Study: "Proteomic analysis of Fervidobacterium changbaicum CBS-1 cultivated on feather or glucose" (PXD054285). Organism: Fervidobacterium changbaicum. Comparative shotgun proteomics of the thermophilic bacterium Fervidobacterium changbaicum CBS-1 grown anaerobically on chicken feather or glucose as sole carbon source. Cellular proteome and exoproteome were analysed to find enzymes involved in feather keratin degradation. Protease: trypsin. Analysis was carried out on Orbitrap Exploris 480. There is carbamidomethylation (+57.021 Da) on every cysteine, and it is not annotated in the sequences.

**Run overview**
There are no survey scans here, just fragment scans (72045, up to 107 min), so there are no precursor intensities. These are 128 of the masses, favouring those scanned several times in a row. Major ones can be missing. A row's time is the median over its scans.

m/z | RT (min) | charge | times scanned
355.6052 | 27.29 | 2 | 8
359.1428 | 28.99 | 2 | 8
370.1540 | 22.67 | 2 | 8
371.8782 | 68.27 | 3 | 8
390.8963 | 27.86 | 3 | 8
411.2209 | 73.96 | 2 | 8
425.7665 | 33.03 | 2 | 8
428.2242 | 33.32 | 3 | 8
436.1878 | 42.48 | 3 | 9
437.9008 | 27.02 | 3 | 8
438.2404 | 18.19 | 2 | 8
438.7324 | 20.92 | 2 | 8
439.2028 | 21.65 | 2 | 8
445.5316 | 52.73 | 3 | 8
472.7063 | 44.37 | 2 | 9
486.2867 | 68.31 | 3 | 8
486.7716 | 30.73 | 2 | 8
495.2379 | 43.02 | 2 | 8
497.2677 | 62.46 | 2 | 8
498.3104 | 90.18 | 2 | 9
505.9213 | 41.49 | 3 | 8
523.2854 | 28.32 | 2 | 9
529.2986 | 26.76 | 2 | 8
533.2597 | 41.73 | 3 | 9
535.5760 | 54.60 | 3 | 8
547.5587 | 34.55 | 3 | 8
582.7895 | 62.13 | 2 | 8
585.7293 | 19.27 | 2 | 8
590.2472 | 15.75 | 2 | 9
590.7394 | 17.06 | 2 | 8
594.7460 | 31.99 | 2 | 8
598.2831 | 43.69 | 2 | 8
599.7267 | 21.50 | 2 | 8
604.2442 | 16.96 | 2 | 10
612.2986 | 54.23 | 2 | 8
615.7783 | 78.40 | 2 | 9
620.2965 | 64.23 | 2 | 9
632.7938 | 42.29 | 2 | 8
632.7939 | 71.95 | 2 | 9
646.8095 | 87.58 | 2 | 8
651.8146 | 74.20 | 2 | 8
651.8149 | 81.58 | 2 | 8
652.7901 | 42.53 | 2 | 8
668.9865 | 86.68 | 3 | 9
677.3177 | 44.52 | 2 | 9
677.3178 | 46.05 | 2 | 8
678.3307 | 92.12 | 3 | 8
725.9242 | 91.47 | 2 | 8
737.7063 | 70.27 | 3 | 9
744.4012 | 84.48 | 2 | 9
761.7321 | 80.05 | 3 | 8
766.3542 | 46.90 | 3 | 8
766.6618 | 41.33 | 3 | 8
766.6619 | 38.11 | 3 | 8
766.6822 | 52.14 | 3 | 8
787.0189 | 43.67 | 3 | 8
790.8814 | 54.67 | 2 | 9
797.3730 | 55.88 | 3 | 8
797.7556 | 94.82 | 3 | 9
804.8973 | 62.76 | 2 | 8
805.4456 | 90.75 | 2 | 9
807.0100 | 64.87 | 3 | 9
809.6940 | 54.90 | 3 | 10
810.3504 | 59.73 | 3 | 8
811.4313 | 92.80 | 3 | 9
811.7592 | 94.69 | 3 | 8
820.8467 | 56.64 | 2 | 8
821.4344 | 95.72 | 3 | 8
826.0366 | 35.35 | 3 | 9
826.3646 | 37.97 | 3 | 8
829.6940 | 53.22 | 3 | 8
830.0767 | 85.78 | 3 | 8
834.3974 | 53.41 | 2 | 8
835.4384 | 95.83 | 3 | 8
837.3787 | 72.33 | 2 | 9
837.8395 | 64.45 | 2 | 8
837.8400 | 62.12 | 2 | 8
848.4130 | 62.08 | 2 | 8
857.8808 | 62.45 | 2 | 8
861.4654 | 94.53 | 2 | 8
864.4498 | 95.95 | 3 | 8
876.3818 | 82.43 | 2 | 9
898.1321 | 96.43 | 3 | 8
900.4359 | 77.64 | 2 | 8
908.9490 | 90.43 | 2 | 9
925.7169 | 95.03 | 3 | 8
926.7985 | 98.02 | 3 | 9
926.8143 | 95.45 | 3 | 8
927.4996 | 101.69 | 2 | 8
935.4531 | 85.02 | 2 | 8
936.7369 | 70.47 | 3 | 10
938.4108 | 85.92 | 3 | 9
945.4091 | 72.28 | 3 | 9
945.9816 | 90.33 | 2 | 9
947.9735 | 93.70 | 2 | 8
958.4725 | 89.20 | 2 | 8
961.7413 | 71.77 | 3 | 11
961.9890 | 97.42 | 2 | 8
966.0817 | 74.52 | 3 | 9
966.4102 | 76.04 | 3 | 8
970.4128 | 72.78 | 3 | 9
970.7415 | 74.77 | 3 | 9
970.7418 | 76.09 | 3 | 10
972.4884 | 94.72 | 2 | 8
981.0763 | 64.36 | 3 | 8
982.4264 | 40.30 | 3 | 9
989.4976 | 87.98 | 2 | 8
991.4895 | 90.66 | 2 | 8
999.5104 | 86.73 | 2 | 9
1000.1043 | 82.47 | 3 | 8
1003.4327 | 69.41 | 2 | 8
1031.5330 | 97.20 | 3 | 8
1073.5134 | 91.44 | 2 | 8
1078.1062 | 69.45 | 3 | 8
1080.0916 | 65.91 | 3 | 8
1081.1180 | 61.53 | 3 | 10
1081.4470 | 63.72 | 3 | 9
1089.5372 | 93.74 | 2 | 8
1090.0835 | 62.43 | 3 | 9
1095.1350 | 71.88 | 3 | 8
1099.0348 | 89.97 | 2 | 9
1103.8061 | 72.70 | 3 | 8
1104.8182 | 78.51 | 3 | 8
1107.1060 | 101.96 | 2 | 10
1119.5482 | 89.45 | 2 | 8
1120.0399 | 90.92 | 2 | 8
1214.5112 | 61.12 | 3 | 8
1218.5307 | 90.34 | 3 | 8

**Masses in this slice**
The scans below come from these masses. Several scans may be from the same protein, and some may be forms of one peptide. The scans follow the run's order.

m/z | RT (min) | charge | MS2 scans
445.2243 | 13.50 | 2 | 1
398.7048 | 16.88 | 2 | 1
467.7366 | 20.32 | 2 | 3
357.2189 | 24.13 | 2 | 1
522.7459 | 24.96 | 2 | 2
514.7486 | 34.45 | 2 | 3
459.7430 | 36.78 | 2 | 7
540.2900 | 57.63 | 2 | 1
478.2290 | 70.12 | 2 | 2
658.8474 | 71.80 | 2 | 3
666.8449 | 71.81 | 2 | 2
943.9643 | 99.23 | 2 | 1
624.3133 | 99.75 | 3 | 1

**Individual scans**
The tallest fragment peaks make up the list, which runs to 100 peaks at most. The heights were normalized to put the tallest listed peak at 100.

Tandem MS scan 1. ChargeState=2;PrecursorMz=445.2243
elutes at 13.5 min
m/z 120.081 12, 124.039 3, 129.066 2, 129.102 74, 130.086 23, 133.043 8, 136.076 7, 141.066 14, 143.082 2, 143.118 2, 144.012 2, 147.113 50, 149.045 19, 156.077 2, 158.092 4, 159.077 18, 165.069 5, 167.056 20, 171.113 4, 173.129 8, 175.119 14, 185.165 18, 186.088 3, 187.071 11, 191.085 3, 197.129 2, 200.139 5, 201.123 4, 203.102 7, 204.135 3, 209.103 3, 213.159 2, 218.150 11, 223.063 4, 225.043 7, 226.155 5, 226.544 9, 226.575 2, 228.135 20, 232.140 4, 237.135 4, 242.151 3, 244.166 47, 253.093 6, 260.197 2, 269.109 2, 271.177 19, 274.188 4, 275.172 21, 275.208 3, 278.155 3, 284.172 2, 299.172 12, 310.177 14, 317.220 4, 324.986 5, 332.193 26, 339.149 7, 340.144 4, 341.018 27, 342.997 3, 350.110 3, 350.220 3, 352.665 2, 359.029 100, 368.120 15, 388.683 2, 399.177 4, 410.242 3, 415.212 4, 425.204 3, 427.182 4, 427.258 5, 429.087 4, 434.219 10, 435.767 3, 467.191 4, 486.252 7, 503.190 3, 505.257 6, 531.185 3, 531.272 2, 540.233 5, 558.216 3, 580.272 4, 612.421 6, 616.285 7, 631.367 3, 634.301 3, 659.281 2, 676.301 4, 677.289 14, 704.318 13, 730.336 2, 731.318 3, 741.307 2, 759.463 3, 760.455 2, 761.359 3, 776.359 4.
Peak assignments: 147.113 (y1) | 310.177 (y2) | 425.204 (y3) | 540.233 (y4) | 677.289 (y5) | 339.149 (y5++) | 776.359 (y6) | 388.683 (y6++) | 213.159 (b2) | 350.220 (b3) | 580.272 (b5) | 129.102 (y1-H2O) | 130.086 (y1-NH3) | 659.281 (y5-H2O) | 185.165 (a2) | 136.076 (immonium Y)
Peptide call: IVHDDYK
Estimated confidence: near certain, 99%
Next best: none found
From: Peptidase M55 (CBS1_07985, A0ABX5QTF9)

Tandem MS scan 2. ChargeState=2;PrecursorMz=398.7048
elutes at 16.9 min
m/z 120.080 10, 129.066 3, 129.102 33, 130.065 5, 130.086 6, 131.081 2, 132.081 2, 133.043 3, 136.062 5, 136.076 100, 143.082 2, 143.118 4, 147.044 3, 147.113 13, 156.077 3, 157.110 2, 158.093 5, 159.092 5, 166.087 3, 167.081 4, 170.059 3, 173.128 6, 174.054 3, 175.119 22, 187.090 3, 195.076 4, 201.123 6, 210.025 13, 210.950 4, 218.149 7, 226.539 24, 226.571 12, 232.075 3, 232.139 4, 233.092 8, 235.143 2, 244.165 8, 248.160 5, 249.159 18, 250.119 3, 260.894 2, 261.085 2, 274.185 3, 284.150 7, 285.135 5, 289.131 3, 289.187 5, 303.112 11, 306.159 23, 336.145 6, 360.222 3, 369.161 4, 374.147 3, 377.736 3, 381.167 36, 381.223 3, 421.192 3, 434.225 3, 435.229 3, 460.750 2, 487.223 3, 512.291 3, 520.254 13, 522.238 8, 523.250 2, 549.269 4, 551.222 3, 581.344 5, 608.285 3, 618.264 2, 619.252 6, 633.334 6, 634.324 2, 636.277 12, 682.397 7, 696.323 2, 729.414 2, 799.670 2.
Peak assignments: 147.113 (y1) | 218.149 (y2) | 289.187 (y3) | 360.222 (y4) | 520.254 (y5) | 633.334 (y6) | 129.102 (y1-H2O) | 130.086 (y1-NH3) | 201.123 (y2-NH3) | 249.159 (a2) | 303.112 (internal-CAA) | 374.147 (internal-CAAA) | 133.043 (immonium C(cam)) | 136.076 (immonium Y)
Peptide call: YICAAAK
Estimated confidence: very likely, 95%
Next best: none found
From: Peptidase M55 (CBS1_07985, A0ABX5QTF9)

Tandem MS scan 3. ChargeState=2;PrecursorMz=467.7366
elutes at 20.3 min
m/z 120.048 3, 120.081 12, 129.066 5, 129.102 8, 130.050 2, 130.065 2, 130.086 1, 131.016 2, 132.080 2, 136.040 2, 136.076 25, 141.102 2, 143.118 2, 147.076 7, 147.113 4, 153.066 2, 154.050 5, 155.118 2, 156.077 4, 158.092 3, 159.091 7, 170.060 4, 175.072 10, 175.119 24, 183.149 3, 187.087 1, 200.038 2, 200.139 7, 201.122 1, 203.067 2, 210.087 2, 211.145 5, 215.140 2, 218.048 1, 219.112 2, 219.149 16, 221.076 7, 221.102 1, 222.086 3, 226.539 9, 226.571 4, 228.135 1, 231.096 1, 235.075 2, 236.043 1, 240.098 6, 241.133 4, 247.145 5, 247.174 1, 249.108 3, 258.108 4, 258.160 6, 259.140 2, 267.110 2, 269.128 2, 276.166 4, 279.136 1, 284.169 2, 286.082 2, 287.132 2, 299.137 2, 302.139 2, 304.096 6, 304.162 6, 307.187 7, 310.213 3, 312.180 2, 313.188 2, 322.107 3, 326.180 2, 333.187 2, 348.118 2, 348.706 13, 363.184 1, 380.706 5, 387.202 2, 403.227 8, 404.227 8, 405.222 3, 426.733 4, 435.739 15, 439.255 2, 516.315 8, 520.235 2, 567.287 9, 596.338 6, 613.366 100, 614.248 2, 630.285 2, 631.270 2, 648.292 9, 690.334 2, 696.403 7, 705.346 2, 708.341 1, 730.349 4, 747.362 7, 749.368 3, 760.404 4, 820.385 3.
Peak assignments: 175.119 (y1) | 304.162 (y2) | 403.227 (y3) | 516.315 (y4) | 613.366 (y5) | 307.187 (y5++) | 760.404 (y6) | 380.706 (y6++) | 175.072 (b2) | 322.107 (b3) | 158.092 (y1-NH3) | 287.132 (y2-NH3) | 596.338 (y5-NH3) | 696.403 (y6-CH4SO) | 348.706 (y6-CH4SO++) | 258.108 (b3-CH4SO) | 304.096 (b3-H2O) | 147.076 (a2) | 435.739 (parent-CH4SO++) | 310.213 (internal-PLV) | 439.255 (internal-PLVE)
Peptide call: SSM(+15.99)PLVER
Estimated confidence: near certain, 99%
Next best: none found
From: Peptidase M55 (CBS1_07985, A0ABX5QTF9)

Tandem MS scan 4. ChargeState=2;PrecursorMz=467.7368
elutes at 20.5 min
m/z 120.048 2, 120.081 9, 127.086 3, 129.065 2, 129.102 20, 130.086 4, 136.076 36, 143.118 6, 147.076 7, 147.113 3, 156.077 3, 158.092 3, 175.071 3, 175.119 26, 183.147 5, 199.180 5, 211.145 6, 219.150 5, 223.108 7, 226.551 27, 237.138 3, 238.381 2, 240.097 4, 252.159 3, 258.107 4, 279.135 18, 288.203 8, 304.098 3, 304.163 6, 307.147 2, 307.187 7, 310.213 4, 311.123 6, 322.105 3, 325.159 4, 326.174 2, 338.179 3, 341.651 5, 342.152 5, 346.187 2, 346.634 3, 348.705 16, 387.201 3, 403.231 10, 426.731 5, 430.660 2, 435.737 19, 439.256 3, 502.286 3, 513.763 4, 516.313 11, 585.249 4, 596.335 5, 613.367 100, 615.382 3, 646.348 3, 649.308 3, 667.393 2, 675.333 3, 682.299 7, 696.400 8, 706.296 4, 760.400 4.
The same precursor as scan 3 and at about the same time. Shared peaks include that scan's b3, y1, y2, y3, y4, y5, y5++ and y6.
Peak assignments: 175.119 (y1) | 304.163 (y2) | 403.231 (y3) | 516.313 (y4) | 613.367 (y5) | 307.187 (y5++) | 760.400 (y6) | 175.071 (b2) | 322.105 (b3) | 158.092 (y1-NH3) | 596.335 (y5-NH3) | 696.400 (y6-CH4SO) | 258.107 (b3-CH4SO) | 304.098 (b3-H2O) | 147.076 (a2) | 435.737 (parent-CH4SO++) | 310.213 (internal-PLV) | 439.256 (internal-PLVE)
Peptide call: SSM(+15.99)PLVER
Estimated confidence: near certain, 99%
Next best: none found
From: Peptidase M55 (CBS1_07985, A0ABX5QTF9)

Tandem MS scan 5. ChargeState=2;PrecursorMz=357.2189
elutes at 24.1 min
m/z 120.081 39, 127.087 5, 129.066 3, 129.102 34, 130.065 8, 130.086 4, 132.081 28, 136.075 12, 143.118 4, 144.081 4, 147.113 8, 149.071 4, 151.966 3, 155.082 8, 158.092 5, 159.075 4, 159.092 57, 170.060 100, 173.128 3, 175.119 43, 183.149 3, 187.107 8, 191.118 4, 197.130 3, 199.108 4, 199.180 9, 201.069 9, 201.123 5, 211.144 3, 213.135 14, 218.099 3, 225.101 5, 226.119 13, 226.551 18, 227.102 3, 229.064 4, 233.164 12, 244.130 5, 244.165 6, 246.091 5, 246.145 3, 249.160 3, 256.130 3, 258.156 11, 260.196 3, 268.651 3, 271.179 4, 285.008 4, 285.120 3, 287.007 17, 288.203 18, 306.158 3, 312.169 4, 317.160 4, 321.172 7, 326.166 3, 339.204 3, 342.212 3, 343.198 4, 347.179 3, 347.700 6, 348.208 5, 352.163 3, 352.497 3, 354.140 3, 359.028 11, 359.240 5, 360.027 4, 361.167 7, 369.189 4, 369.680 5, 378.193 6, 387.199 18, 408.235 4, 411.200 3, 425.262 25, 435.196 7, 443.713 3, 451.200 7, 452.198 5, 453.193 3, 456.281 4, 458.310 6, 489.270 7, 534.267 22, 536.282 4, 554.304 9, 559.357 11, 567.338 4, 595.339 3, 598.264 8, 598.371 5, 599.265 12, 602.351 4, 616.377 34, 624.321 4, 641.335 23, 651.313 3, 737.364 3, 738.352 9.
Peak assignments: nothing assigned
Peptide call: none found

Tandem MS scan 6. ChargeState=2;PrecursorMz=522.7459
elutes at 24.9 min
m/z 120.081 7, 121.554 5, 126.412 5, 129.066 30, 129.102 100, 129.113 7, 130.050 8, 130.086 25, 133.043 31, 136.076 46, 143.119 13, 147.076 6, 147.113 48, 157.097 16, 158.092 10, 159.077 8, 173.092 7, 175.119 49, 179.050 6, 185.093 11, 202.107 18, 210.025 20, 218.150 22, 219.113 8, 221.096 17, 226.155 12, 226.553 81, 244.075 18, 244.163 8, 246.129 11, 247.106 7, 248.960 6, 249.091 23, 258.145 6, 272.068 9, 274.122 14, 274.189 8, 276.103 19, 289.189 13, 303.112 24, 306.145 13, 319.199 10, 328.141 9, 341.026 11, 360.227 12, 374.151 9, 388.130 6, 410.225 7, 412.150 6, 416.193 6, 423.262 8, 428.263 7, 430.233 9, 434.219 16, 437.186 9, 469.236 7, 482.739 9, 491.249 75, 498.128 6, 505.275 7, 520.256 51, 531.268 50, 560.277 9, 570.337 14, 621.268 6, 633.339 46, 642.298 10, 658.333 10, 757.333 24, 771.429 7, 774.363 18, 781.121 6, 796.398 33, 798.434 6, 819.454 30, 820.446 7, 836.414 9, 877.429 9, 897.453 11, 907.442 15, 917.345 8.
Against scan 2, the neutral mass is about 248.08 Da heavier. The peaks in common include scan 2's y1, y2, y3, y4, y5 and y6.
Peak assignments: 147.113 (y1) | 218.150 (y2) | 289.189 (y3) | 360.227 (y4) | 520.256 (y5) | 633.339 (y6) | 796.398 (y7) | 897.453 (y8) | 249.091 (b2) | 412.150 (b3) | 129.102 (y1-H2O) | 130.086 (y1-NH3) | 185.093 (b2-CH4SO) | 621.268 (b5-CH4SO) | 221.096 (a2) | 303.112 (internal-CAA) | 374.151 (internal-CAAA) | 437.186 (internal-YIC) | 133.043 (immonium C(cam)) | 136.076 (immonium Y)
Peptide call: M(+15.99)TYICAAAK
Estimated confidence: near certain, 99%
Next best: none found
From: Peptidase M55 (CBS1_07985, A0ABX5QTF9)

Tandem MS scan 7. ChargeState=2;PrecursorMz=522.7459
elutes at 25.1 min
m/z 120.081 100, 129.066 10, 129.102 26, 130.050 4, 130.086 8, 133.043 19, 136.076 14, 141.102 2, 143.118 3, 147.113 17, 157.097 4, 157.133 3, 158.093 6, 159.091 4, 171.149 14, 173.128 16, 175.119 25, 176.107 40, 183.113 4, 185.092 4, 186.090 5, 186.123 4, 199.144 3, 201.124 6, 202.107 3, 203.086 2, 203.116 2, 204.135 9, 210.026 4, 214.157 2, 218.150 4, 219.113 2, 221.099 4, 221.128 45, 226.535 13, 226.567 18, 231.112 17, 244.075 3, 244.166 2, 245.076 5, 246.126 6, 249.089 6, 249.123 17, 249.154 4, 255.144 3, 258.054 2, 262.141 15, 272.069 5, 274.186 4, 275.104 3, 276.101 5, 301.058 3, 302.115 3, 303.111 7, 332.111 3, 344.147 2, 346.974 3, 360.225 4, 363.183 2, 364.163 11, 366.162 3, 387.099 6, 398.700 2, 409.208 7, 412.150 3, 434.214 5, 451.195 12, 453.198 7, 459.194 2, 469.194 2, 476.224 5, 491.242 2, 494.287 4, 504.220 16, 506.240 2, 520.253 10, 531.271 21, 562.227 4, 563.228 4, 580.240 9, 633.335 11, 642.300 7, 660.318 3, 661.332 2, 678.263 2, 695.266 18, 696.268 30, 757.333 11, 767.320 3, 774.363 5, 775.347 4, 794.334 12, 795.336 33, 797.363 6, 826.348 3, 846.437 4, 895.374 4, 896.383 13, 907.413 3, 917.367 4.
The same precursor as scan 6 and at about the same time. The peaks in common include that scan's b2, b3, y1, y2, y4, y5 and y6.
Peak assignments: 147.113 (y1) | 218.150 (y2) | 360.225 (y4) | 520.253 (y5) | 633.335 (y6) | 398.700 (y7++) | 249.089 (b2) | 412.150 (b3) | 129.102 (y1-H2O) | 130.086 (y1-NH3) | 201.124 (y2-NH3) | 185.092 (b2-CH4SO) | 221.099 (a2) | 133.043 (immonium C(cam)) | 136.076 (immonium Y)
Peptide call: M(+15.99)TYICAAAK
Estimated confidence: likely, 75%
Next best: none found
From: Peptidase M55 (CBS1_07985, A0ABX5QTF9), if the peptide is right

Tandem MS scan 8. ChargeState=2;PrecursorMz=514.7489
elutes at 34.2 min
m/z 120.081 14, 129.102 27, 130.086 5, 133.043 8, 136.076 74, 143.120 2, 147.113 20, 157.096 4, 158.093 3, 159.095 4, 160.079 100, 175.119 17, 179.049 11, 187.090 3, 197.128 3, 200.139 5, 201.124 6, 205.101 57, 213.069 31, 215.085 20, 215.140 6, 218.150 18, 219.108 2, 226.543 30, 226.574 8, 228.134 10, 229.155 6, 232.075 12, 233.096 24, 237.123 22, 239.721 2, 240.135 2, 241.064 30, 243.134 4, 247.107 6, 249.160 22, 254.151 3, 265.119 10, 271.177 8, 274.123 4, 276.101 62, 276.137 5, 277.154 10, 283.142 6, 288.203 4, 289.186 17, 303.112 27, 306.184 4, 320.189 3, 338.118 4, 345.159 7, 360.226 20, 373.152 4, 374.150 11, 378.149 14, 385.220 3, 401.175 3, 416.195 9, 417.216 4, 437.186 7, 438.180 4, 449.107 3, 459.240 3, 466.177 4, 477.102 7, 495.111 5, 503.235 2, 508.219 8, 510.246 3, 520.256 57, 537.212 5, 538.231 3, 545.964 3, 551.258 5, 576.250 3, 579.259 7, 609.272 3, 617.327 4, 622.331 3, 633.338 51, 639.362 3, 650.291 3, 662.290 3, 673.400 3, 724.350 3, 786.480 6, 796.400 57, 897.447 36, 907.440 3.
Compared with scan 6, the neutral mass is about 15.99 Da lighter. Recurring here: scan 6's y1, y2, y3, y4, y5, y6, y7 and y8. Moved by the same mass: scan 6's b2 to 233.096.
Peak assignments: 147.113 (y1) | 218.150 (y2) | 289.186 (y3) | 360.226 (y4) | 520.256 (y5) | 633.338 (y6) | 796.400 (y7) | 897.447 (y8) | 233.096 (b2) | 129.102 (y1-H2O) | 130.086 (y1-NH3) | 200.139 (y2-H2O) | 201.124 (y2-NH3) | 271.177 (y3-H2O) | 503.235 (y5-NH3) | 215.085 (b2-H2O) | 378.149 (b3-H2O) | 205.101 (a2) | 232.075 (internal-CA) | 237.123 (internal-TY-CO) | 247.107 (internal-TY-H2O) | 249.160 (internal-YI-CO) | 265.119 (internal-TY) | 274.123 (internal-IC) | 277.154 (internal-YI) | 303.112 (internal-CAA) | 345.159 (internal-ICA) | 374.150 (internal-CAAA) | 416.195 (internal-ICAA) | 437.186 (internal-YIC) | 508.219 (internal-YICA) | 538.231 (internal-TYIC) | 133.043 (immonium C(cam)) | 136.076 (immonium Y)
Peptide call: MTYICAAAK
Estimated confidence: near certain, 99%
Next best: none found
From: Peptidase M55 (CBS1_07985, A0ABX5QTF9)

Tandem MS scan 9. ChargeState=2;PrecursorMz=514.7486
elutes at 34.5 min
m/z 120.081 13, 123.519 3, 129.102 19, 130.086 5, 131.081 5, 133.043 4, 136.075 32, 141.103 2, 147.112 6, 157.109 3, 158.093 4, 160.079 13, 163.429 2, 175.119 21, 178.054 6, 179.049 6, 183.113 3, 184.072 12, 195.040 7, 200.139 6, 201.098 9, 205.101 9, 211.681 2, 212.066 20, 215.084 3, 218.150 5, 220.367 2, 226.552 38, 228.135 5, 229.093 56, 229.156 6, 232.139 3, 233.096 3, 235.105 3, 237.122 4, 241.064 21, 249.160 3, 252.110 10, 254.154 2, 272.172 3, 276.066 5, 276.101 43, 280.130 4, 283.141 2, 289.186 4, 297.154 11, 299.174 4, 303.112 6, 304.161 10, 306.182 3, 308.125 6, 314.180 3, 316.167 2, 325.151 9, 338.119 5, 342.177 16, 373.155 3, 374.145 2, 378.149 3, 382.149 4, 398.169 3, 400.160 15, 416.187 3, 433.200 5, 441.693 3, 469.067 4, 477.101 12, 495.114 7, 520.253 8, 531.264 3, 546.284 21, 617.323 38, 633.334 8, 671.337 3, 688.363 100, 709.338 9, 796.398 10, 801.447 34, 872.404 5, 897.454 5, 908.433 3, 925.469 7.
Same precursor as scan 8 and at about the same time. Recurring here: scan 8's b2, y1, y2, y3, y5, y6, y7 and y8.
Peak assignments: 147.112 (y1) | 218.150 (y2) | 289.186 (y3) | 520.253 (y5) | 633.334 (y6) | 796.398 (y7) | 897.454 (y8) | 233.096 (b2) | 129.102 (y1-H2O) | 130.086 (y1-NH3) | 200.139 (y2-H2O) | 215.084 (b2-H2O) | 378.149 (b3-H2O) | 205.101 (a2) | 133.043 (immonium C(cam)) | 136.075 (immonium Y)
Peptide call: MTYICAAAK
Estimated confidence: very likely, 90%
Next best: none found
From: Peptidase M55 (CBS1_07985, A0ABX5QTF9)

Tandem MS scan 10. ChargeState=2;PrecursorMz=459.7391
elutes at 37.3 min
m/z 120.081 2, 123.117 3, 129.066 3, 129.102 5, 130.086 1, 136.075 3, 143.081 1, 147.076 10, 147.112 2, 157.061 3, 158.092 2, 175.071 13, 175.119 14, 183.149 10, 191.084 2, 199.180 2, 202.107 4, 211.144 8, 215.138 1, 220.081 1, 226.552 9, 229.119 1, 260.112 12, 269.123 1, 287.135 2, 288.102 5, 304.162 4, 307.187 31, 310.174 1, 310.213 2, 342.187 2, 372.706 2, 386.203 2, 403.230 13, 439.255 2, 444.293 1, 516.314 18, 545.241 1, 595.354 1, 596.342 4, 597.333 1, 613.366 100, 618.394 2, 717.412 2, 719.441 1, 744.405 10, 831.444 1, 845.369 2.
Against scan 3, the neutral mass is about 16.00 Da lighter. Shared peaks include that scan's b2, y1, y2, y3, y4, y5 and y5++. Shifted by that mass, divided by the ion's charge: that scan's y6 to 744.405, y6++ to 372.706.
Peak assignments: 175.119 (y1) | 304.162 (y2) | 403.230 (y3) | 516.314 (y4) | 613.366 (y5) | 307.187 (y5++) | 744.405 (y6) | 372.706 (y6++) | 831.444 (y7) | 175.071 (b2) | 158.092 (y1-NH3) | 287.135 (y2-NH3) | 386.203 (y3-NH3) | 595.354 (y5-H2O) | 596.342 (y5-NH3) | 157.061 (b2-H2O) | 288.102 (b3-H2O) | 147.076 (a2) | 183.149 (internal-PL-CO) | 211.144 (internal-PL) | 229.119 (internal-VE) | 310.213 (internal-PLV) | 342.187 (internal-MPL) | 439.255 (internal-PLVE)
Peptide call: SSMPLVER
Estimated confidence: near certain, 99%
Next best: none found
From: Peptidase M55 (CBS1_07985, A0ABX5QTF9)

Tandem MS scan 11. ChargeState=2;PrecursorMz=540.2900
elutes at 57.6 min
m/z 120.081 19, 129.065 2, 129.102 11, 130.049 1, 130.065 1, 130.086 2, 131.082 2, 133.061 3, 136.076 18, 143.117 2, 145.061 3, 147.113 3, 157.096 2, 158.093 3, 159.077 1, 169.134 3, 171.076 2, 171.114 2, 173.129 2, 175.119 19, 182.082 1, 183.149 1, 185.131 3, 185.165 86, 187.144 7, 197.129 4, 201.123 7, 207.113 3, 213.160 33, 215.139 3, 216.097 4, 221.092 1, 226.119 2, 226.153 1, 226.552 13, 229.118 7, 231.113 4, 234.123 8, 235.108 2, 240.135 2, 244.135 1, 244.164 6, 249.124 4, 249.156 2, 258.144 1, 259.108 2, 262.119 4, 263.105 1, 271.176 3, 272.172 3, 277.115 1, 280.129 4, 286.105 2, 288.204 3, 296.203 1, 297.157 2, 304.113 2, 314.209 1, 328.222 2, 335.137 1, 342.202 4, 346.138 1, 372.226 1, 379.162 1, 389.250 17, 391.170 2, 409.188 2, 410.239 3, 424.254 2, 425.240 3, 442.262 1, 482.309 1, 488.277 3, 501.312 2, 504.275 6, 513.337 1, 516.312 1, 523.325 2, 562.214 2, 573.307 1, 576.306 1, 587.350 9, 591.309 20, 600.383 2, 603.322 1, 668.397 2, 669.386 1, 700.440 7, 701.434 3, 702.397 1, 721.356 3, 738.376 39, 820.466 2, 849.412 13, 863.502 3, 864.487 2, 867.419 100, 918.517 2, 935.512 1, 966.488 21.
Peak assignments: 175.119 (y1) | 288.204 (y2) | 389.250 (y3) | 504.275 (y4) | 591.309 (y5) | 738.376 (y6) | 867.419 (y7) | 966.488 (y8) | 213.160 (b2) | 342.202 (b3) | 576.306 (b5) | 158.093 (y1-NH3) | 271.176 (y2-NH3) | 372.226 (y3-NH3) | 721.356 (y6-NH3) | 849.412 (y7-H2O) | 185.165 (a2) | 314.209 (a3) | 187.144 (internal-TL-CO) | 197.129 (internal-TL-H2O) | 201.123 (internal-VE-CO) | 207.113 (internal-FS-CO) | 215.139 (internal-TL) | 229.118 (internal-VE) | 235.108 (internal-FS) | 249.124 (internal-EF-CO) | 259.108 (internal-EF-H2O) | 277.115 (internal-EF) | 286.105 (internal-SDT-H2O) | 304.113 (internal-SDT) | 120.081 (immonium F)
Peptide call: IVEFSDTLR
Estimated confidence: very likely, 95%
Next best: none found
From: Peptidase M55 (CBS1_07985, A0ABX5QTF9)

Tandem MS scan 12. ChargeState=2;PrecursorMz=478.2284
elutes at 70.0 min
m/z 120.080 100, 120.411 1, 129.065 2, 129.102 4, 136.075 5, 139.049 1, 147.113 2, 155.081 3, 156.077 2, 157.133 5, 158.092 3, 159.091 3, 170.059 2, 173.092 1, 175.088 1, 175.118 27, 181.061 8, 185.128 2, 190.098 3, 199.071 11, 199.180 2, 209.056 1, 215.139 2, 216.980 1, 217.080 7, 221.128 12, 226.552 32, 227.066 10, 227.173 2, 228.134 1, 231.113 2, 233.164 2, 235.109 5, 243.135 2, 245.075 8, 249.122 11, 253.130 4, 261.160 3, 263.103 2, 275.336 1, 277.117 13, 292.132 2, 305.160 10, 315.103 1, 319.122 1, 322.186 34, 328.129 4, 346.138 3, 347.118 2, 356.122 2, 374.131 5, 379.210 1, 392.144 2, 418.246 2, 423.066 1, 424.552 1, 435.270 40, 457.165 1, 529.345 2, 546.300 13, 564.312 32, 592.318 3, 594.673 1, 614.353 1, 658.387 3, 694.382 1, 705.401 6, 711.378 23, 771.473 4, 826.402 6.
Peak assignments: 175.118 (y1) | 322.186 (y2) | 435.270 (y3) | 564.312 (y4) | 711.378 (y5) | 826.402 (y6) | 245.075 (b2) | 392.144 (b3) | 158.092 (y1-NH3) | 305.160 (y2-NH3) | 418.246 (y3-NH3) | 546.300 (y4-H2O) | 227.066 (b2-H2O) | 374.131 (b3-H2O) | 217.080 (a2) | 215.139 (internal-EI-CO) | 233.164 (internal-IF-CO) | 243.135 (internal-EI) | 249.122 (internal-FE-CO) | 261.160 (internal-IF) | 263.103 (internal-DF) | 277.117 (internal-FE) | 120.080 (immonium F)
Peptide call: EDFEIFR
Estimated confidence: near certain, 99%
Next best: none found
From: Peptidase M55 (CBS1_07985, A0ABX5QTF9)

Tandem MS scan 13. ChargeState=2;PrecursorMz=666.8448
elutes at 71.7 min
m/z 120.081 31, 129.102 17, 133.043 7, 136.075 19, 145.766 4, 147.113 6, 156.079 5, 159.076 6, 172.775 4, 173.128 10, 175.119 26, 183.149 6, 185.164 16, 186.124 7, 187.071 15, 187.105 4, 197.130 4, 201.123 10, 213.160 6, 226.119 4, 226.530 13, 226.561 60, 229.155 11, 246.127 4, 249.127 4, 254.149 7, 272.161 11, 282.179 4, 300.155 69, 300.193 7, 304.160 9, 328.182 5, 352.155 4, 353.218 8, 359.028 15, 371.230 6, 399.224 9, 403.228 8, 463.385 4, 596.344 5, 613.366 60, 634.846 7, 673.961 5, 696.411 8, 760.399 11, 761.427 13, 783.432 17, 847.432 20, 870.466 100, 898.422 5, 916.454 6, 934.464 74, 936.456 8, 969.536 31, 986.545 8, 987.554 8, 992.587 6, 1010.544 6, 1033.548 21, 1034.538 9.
Against scan 4, the neutral mass is about 398.22 Da heavier. Shared peaks include that scan's y1, y2, y3, y5 and y6.
Peak assignments: 175.119 (y1) | 304.160 (y2) | 403.228 (y3) | 613.366 (y5) | 760.399 (y6) | 847.432 (y7) | 934.464 (y8) | 187.071 (b2) | 300.155 (b3) | 399.224 (b4) | 596.344 (y5-NH3) | 783.432 (y7-CH4SO) | 870.466 (y8-CH4SO) | 916.454 (y8-H2O) | 969.536 (y9-CH4SO) | 159.076 (a2) | 272.161 (a3) | 371.230 (a4) | 634.846 (parent-CH4SO++) | 282.179 (internal-LVS-H2O) | 300.193 (internal-LVS)
Peptide call: ADLVSSM(+15.99)PLVER
Estimated confidence: near certain, 99%
Next best: none found
From: Peptidase M55 (CBS1_07985, A0ABX5QTF9)

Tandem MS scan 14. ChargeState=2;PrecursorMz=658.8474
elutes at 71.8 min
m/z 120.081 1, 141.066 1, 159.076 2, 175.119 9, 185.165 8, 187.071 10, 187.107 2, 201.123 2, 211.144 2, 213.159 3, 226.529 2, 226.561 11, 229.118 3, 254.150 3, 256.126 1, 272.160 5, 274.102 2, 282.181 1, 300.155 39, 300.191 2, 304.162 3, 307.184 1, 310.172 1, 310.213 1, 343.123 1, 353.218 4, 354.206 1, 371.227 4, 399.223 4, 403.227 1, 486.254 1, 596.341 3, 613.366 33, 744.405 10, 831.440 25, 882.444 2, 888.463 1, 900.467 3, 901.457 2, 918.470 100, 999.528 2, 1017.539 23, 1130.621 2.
Relative to scan 13, this peptide measures about 15.99 Da lighter. The peaks in common include scan 13's b2, b3, b4, y1, y2, y3 and y5. Shifted by that mass: that scan's y6 to 744.405, y7 to 831.440, y8 to 918.470.
Peak assignments: 175.119 (y1) | 304.162 (y2) | 403.227 (y3) | 613.366 (y5) | 744.405 (y6) | 831.440 (y7) | 918.470 (y8) | 1017.539 (y9) | 1130.621 (y10) | 187.071 (b2) | 300.155 (b3) | 399.223 (b4) | 486.254 (b5) | 596.341 (y5-NH3) | 900.467 (y8-H2O) | 999.528 (y9-H2O) | 159.076 (a2) | 272.160 (a3) | 371.227 (a4) | 185.165 (internal-LV-CO) | 187.107 (internal-VS) | 201.123 (internal-DL-CO) | 211.144 (internal-PL) | 213.159 (internal-LV) | 229.118 (internal-DL) | 282.181 (internal-LVS-H2O) | 300.191 (internal-LVS) | 310.213 (internal-PLV)
Peptide call: ADLVSSMPLVER
Estimated confidence: near certain, 99%
Next best: none found
From: Peptidase M55 (CBS1_07985, A0ABX5QTF9)

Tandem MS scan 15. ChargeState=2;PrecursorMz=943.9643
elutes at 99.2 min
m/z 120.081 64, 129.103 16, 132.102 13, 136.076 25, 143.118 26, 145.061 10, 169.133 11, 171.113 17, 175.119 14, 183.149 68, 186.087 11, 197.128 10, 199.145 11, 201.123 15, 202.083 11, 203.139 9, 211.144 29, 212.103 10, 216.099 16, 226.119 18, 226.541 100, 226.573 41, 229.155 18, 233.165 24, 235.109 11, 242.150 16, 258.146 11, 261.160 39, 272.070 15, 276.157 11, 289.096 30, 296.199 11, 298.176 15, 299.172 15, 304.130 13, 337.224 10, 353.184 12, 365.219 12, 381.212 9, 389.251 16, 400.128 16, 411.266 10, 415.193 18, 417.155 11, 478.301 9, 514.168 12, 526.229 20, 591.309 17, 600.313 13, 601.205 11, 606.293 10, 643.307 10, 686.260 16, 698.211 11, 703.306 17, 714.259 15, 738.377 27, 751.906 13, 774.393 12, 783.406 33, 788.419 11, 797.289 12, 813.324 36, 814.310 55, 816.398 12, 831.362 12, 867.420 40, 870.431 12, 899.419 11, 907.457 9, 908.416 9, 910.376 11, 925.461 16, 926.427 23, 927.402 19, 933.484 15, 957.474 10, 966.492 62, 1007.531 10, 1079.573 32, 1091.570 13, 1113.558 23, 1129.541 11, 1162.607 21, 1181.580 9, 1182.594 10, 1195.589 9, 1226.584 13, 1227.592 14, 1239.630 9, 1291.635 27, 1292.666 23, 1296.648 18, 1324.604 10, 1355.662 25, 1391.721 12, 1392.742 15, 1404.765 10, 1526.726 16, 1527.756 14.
Compared with scan 11, the neutral mass is about 807.35 Da heavier. Shared peaks include that scan's y1, y3, y5, y6, y7 and y8.
Peak assignments: 175.119 (y1) | 389.251 (y3) | 591.309 (y5) | 738.377 (y6) | 867.420 (y7) | 966.492 (y8) | 1079.573 (y9) | 1355.662 (y11) | 783.406 (y13++) | 870.431 (y15++) | 235.109 (b2) | 1162.607 (y10-CH4SO) | 774.393 (y13-H2O++) | 304.130 (b3-H2O) | 643.307 (b6-H2O) | 298.176 (internal-SPI) | 120.081 (immonium F)
Peptide call: FSSPIEM(+15.99)IVEFSDTLR
Estimated confidence: near certain, 99%
Next best: none found
From: Peptidase M55 (CBS1_07985, A0ABX5QTF9)

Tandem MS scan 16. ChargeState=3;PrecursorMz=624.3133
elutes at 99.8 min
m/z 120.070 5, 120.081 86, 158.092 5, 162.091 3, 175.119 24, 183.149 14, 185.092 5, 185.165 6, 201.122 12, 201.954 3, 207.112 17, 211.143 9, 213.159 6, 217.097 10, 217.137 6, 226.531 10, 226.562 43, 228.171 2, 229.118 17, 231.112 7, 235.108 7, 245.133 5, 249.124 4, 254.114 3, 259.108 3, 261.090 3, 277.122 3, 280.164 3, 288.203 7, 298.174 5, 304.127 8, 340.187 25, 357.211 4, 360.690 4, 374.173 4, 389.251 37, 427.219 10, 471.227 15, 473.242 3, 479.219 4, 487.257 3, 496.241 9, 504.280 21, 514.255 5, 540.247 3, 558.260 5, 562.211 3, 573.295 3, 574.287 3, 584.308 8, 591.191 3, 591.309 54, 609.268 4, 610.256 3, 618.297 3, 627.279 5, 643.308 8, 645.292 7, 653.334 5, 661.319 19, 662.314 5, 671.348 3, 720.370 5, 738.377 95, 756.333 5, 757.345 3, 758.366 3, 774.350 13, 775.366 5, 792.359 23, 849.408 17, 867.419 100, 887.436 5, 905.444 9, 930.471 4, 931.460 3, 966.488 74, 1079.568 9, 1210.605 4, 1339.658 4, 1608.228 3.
Compared with scan 15, the neutral mass is about 16.00 Da lighter. The peaks in common include that scan's b2, y1, y3, y5, y6, y7, y8 and y9. Shifted by that mass: scan 15's y11 to 1339.658.
Peak assignments: 175.119 (y1) | 288.203 (y2) | 389.251 (y3) | 504.280 (y4) | 591.309 (y5) | 738.377 (y6) | 867.419 (y7) | 966.488 (y8) | 1079.568 (y9) | 1210.605 (y10) | 1339.658 (y11) | 235.108 (b2) | 661.319 (b6) | 792.359 (b7) | 905.444 (b8) | 158.092 (y1-NH3) | 573.295 (y5-H2O) | 574.287 (y5-NH3) | 720.370 (y6-H2O) | 360.690 (y6-H2O++) | 849.408 (y7-H2O) | 217.097 (b2-H2O) | 304.127 (b3-H2O) | 643.308 (b6-H2O) | 774.350 (b7-H2O) | 887.436 (b8-H2O) | 207.112 (a2) | 183.149 (internal-PI-CO) | 185.092 (internal-SP) | 185.165 (internal-IV-CO) | 201.122 (internal-VE-CO) | 211.143 (internal-PI) | 213.159 (internal-IV) | 217.137 (internal-MI-CO) | 229.118 (internal-VE) | 245.133 (internal-MI) | 261.090 (internal-EM) | 280.164 (internal-SPI-H2O) | 298.174 (internal-SPI) | 340.187 (internal-PIE) | 374.173 (internal-IEM) | 427.219 (internal-SPIE) | 471.227 (internal-PIEM) | 473.242 (internal-EMIV) | 487.257 (internal-IEMI) | 584.308 (internal-PIEMI) | 120.081 (immonium F)
Peptide call: FSSPIEMIVEFSDTLR
Estimated confidence: near certain, 99%
Next best: none found
From: Peptidase M55 (CBS1_07985, A0ABX5QTF9)

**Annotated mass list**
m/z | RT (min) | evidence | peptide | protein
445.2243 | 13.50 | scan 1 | IVHDDYK | Peptidase M55 (A0ABX5QTF9)
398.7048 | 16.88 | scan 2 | YICAAAK | Peptidase M55 (A0ABX5QTF9)
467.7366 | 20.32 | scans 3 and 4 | SSM(+15.99)PLVER | Peptidase M55 (A0ABX5QTF9)
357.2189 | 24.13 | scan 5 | unassigned | -
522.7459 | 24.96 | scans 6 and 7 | M(+15.99)TYICAAAK | Peptidase M55 (A0ABX5QTF9)
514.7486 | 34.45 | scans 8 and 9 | MTYICAAAK | Peptidase M55 (A0ABX5QTF9)
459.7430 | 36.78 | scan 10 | SSMPLVER | Peptidase M55 (A0ABX5QTF9)
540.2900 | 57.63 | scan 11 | IVEFSDTLR | Peptidase M55 (A0ABX5QTF9)
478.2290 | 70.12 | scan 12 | EDFEIFR | Peptidase M55 (A0ABX5QTF9)
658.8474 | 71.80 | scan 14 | ADLVSSMPLVER | Peptidase M55 (A0ABX5QTF9)
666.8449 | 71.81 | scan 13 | ADLVSSM(+15.99)PLVER | Peptidase M55 (A0ABX5QTF9)
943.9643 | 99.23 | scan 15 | FSSPIEM(+15.99)IVEFSDTLR | Peptidase M55 (A0ABX5QTF9)
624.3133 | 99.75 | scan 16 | FSSPIEMIVEFSDTLR | Peptidase M55 (A0ABX5QTF9)

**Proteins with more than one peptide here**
- Scans 1, 2, 3, 4, 6, 8, 9, 10, 11, 12, 13, 14, 15 and 16: 8 peptides of Peptidase M55 (CBS1_07985, A0ABX5QTF9). These scans cover residues 211-245, 253-259 and 268-276 of its 279 residues. Scan 7 may belong here too.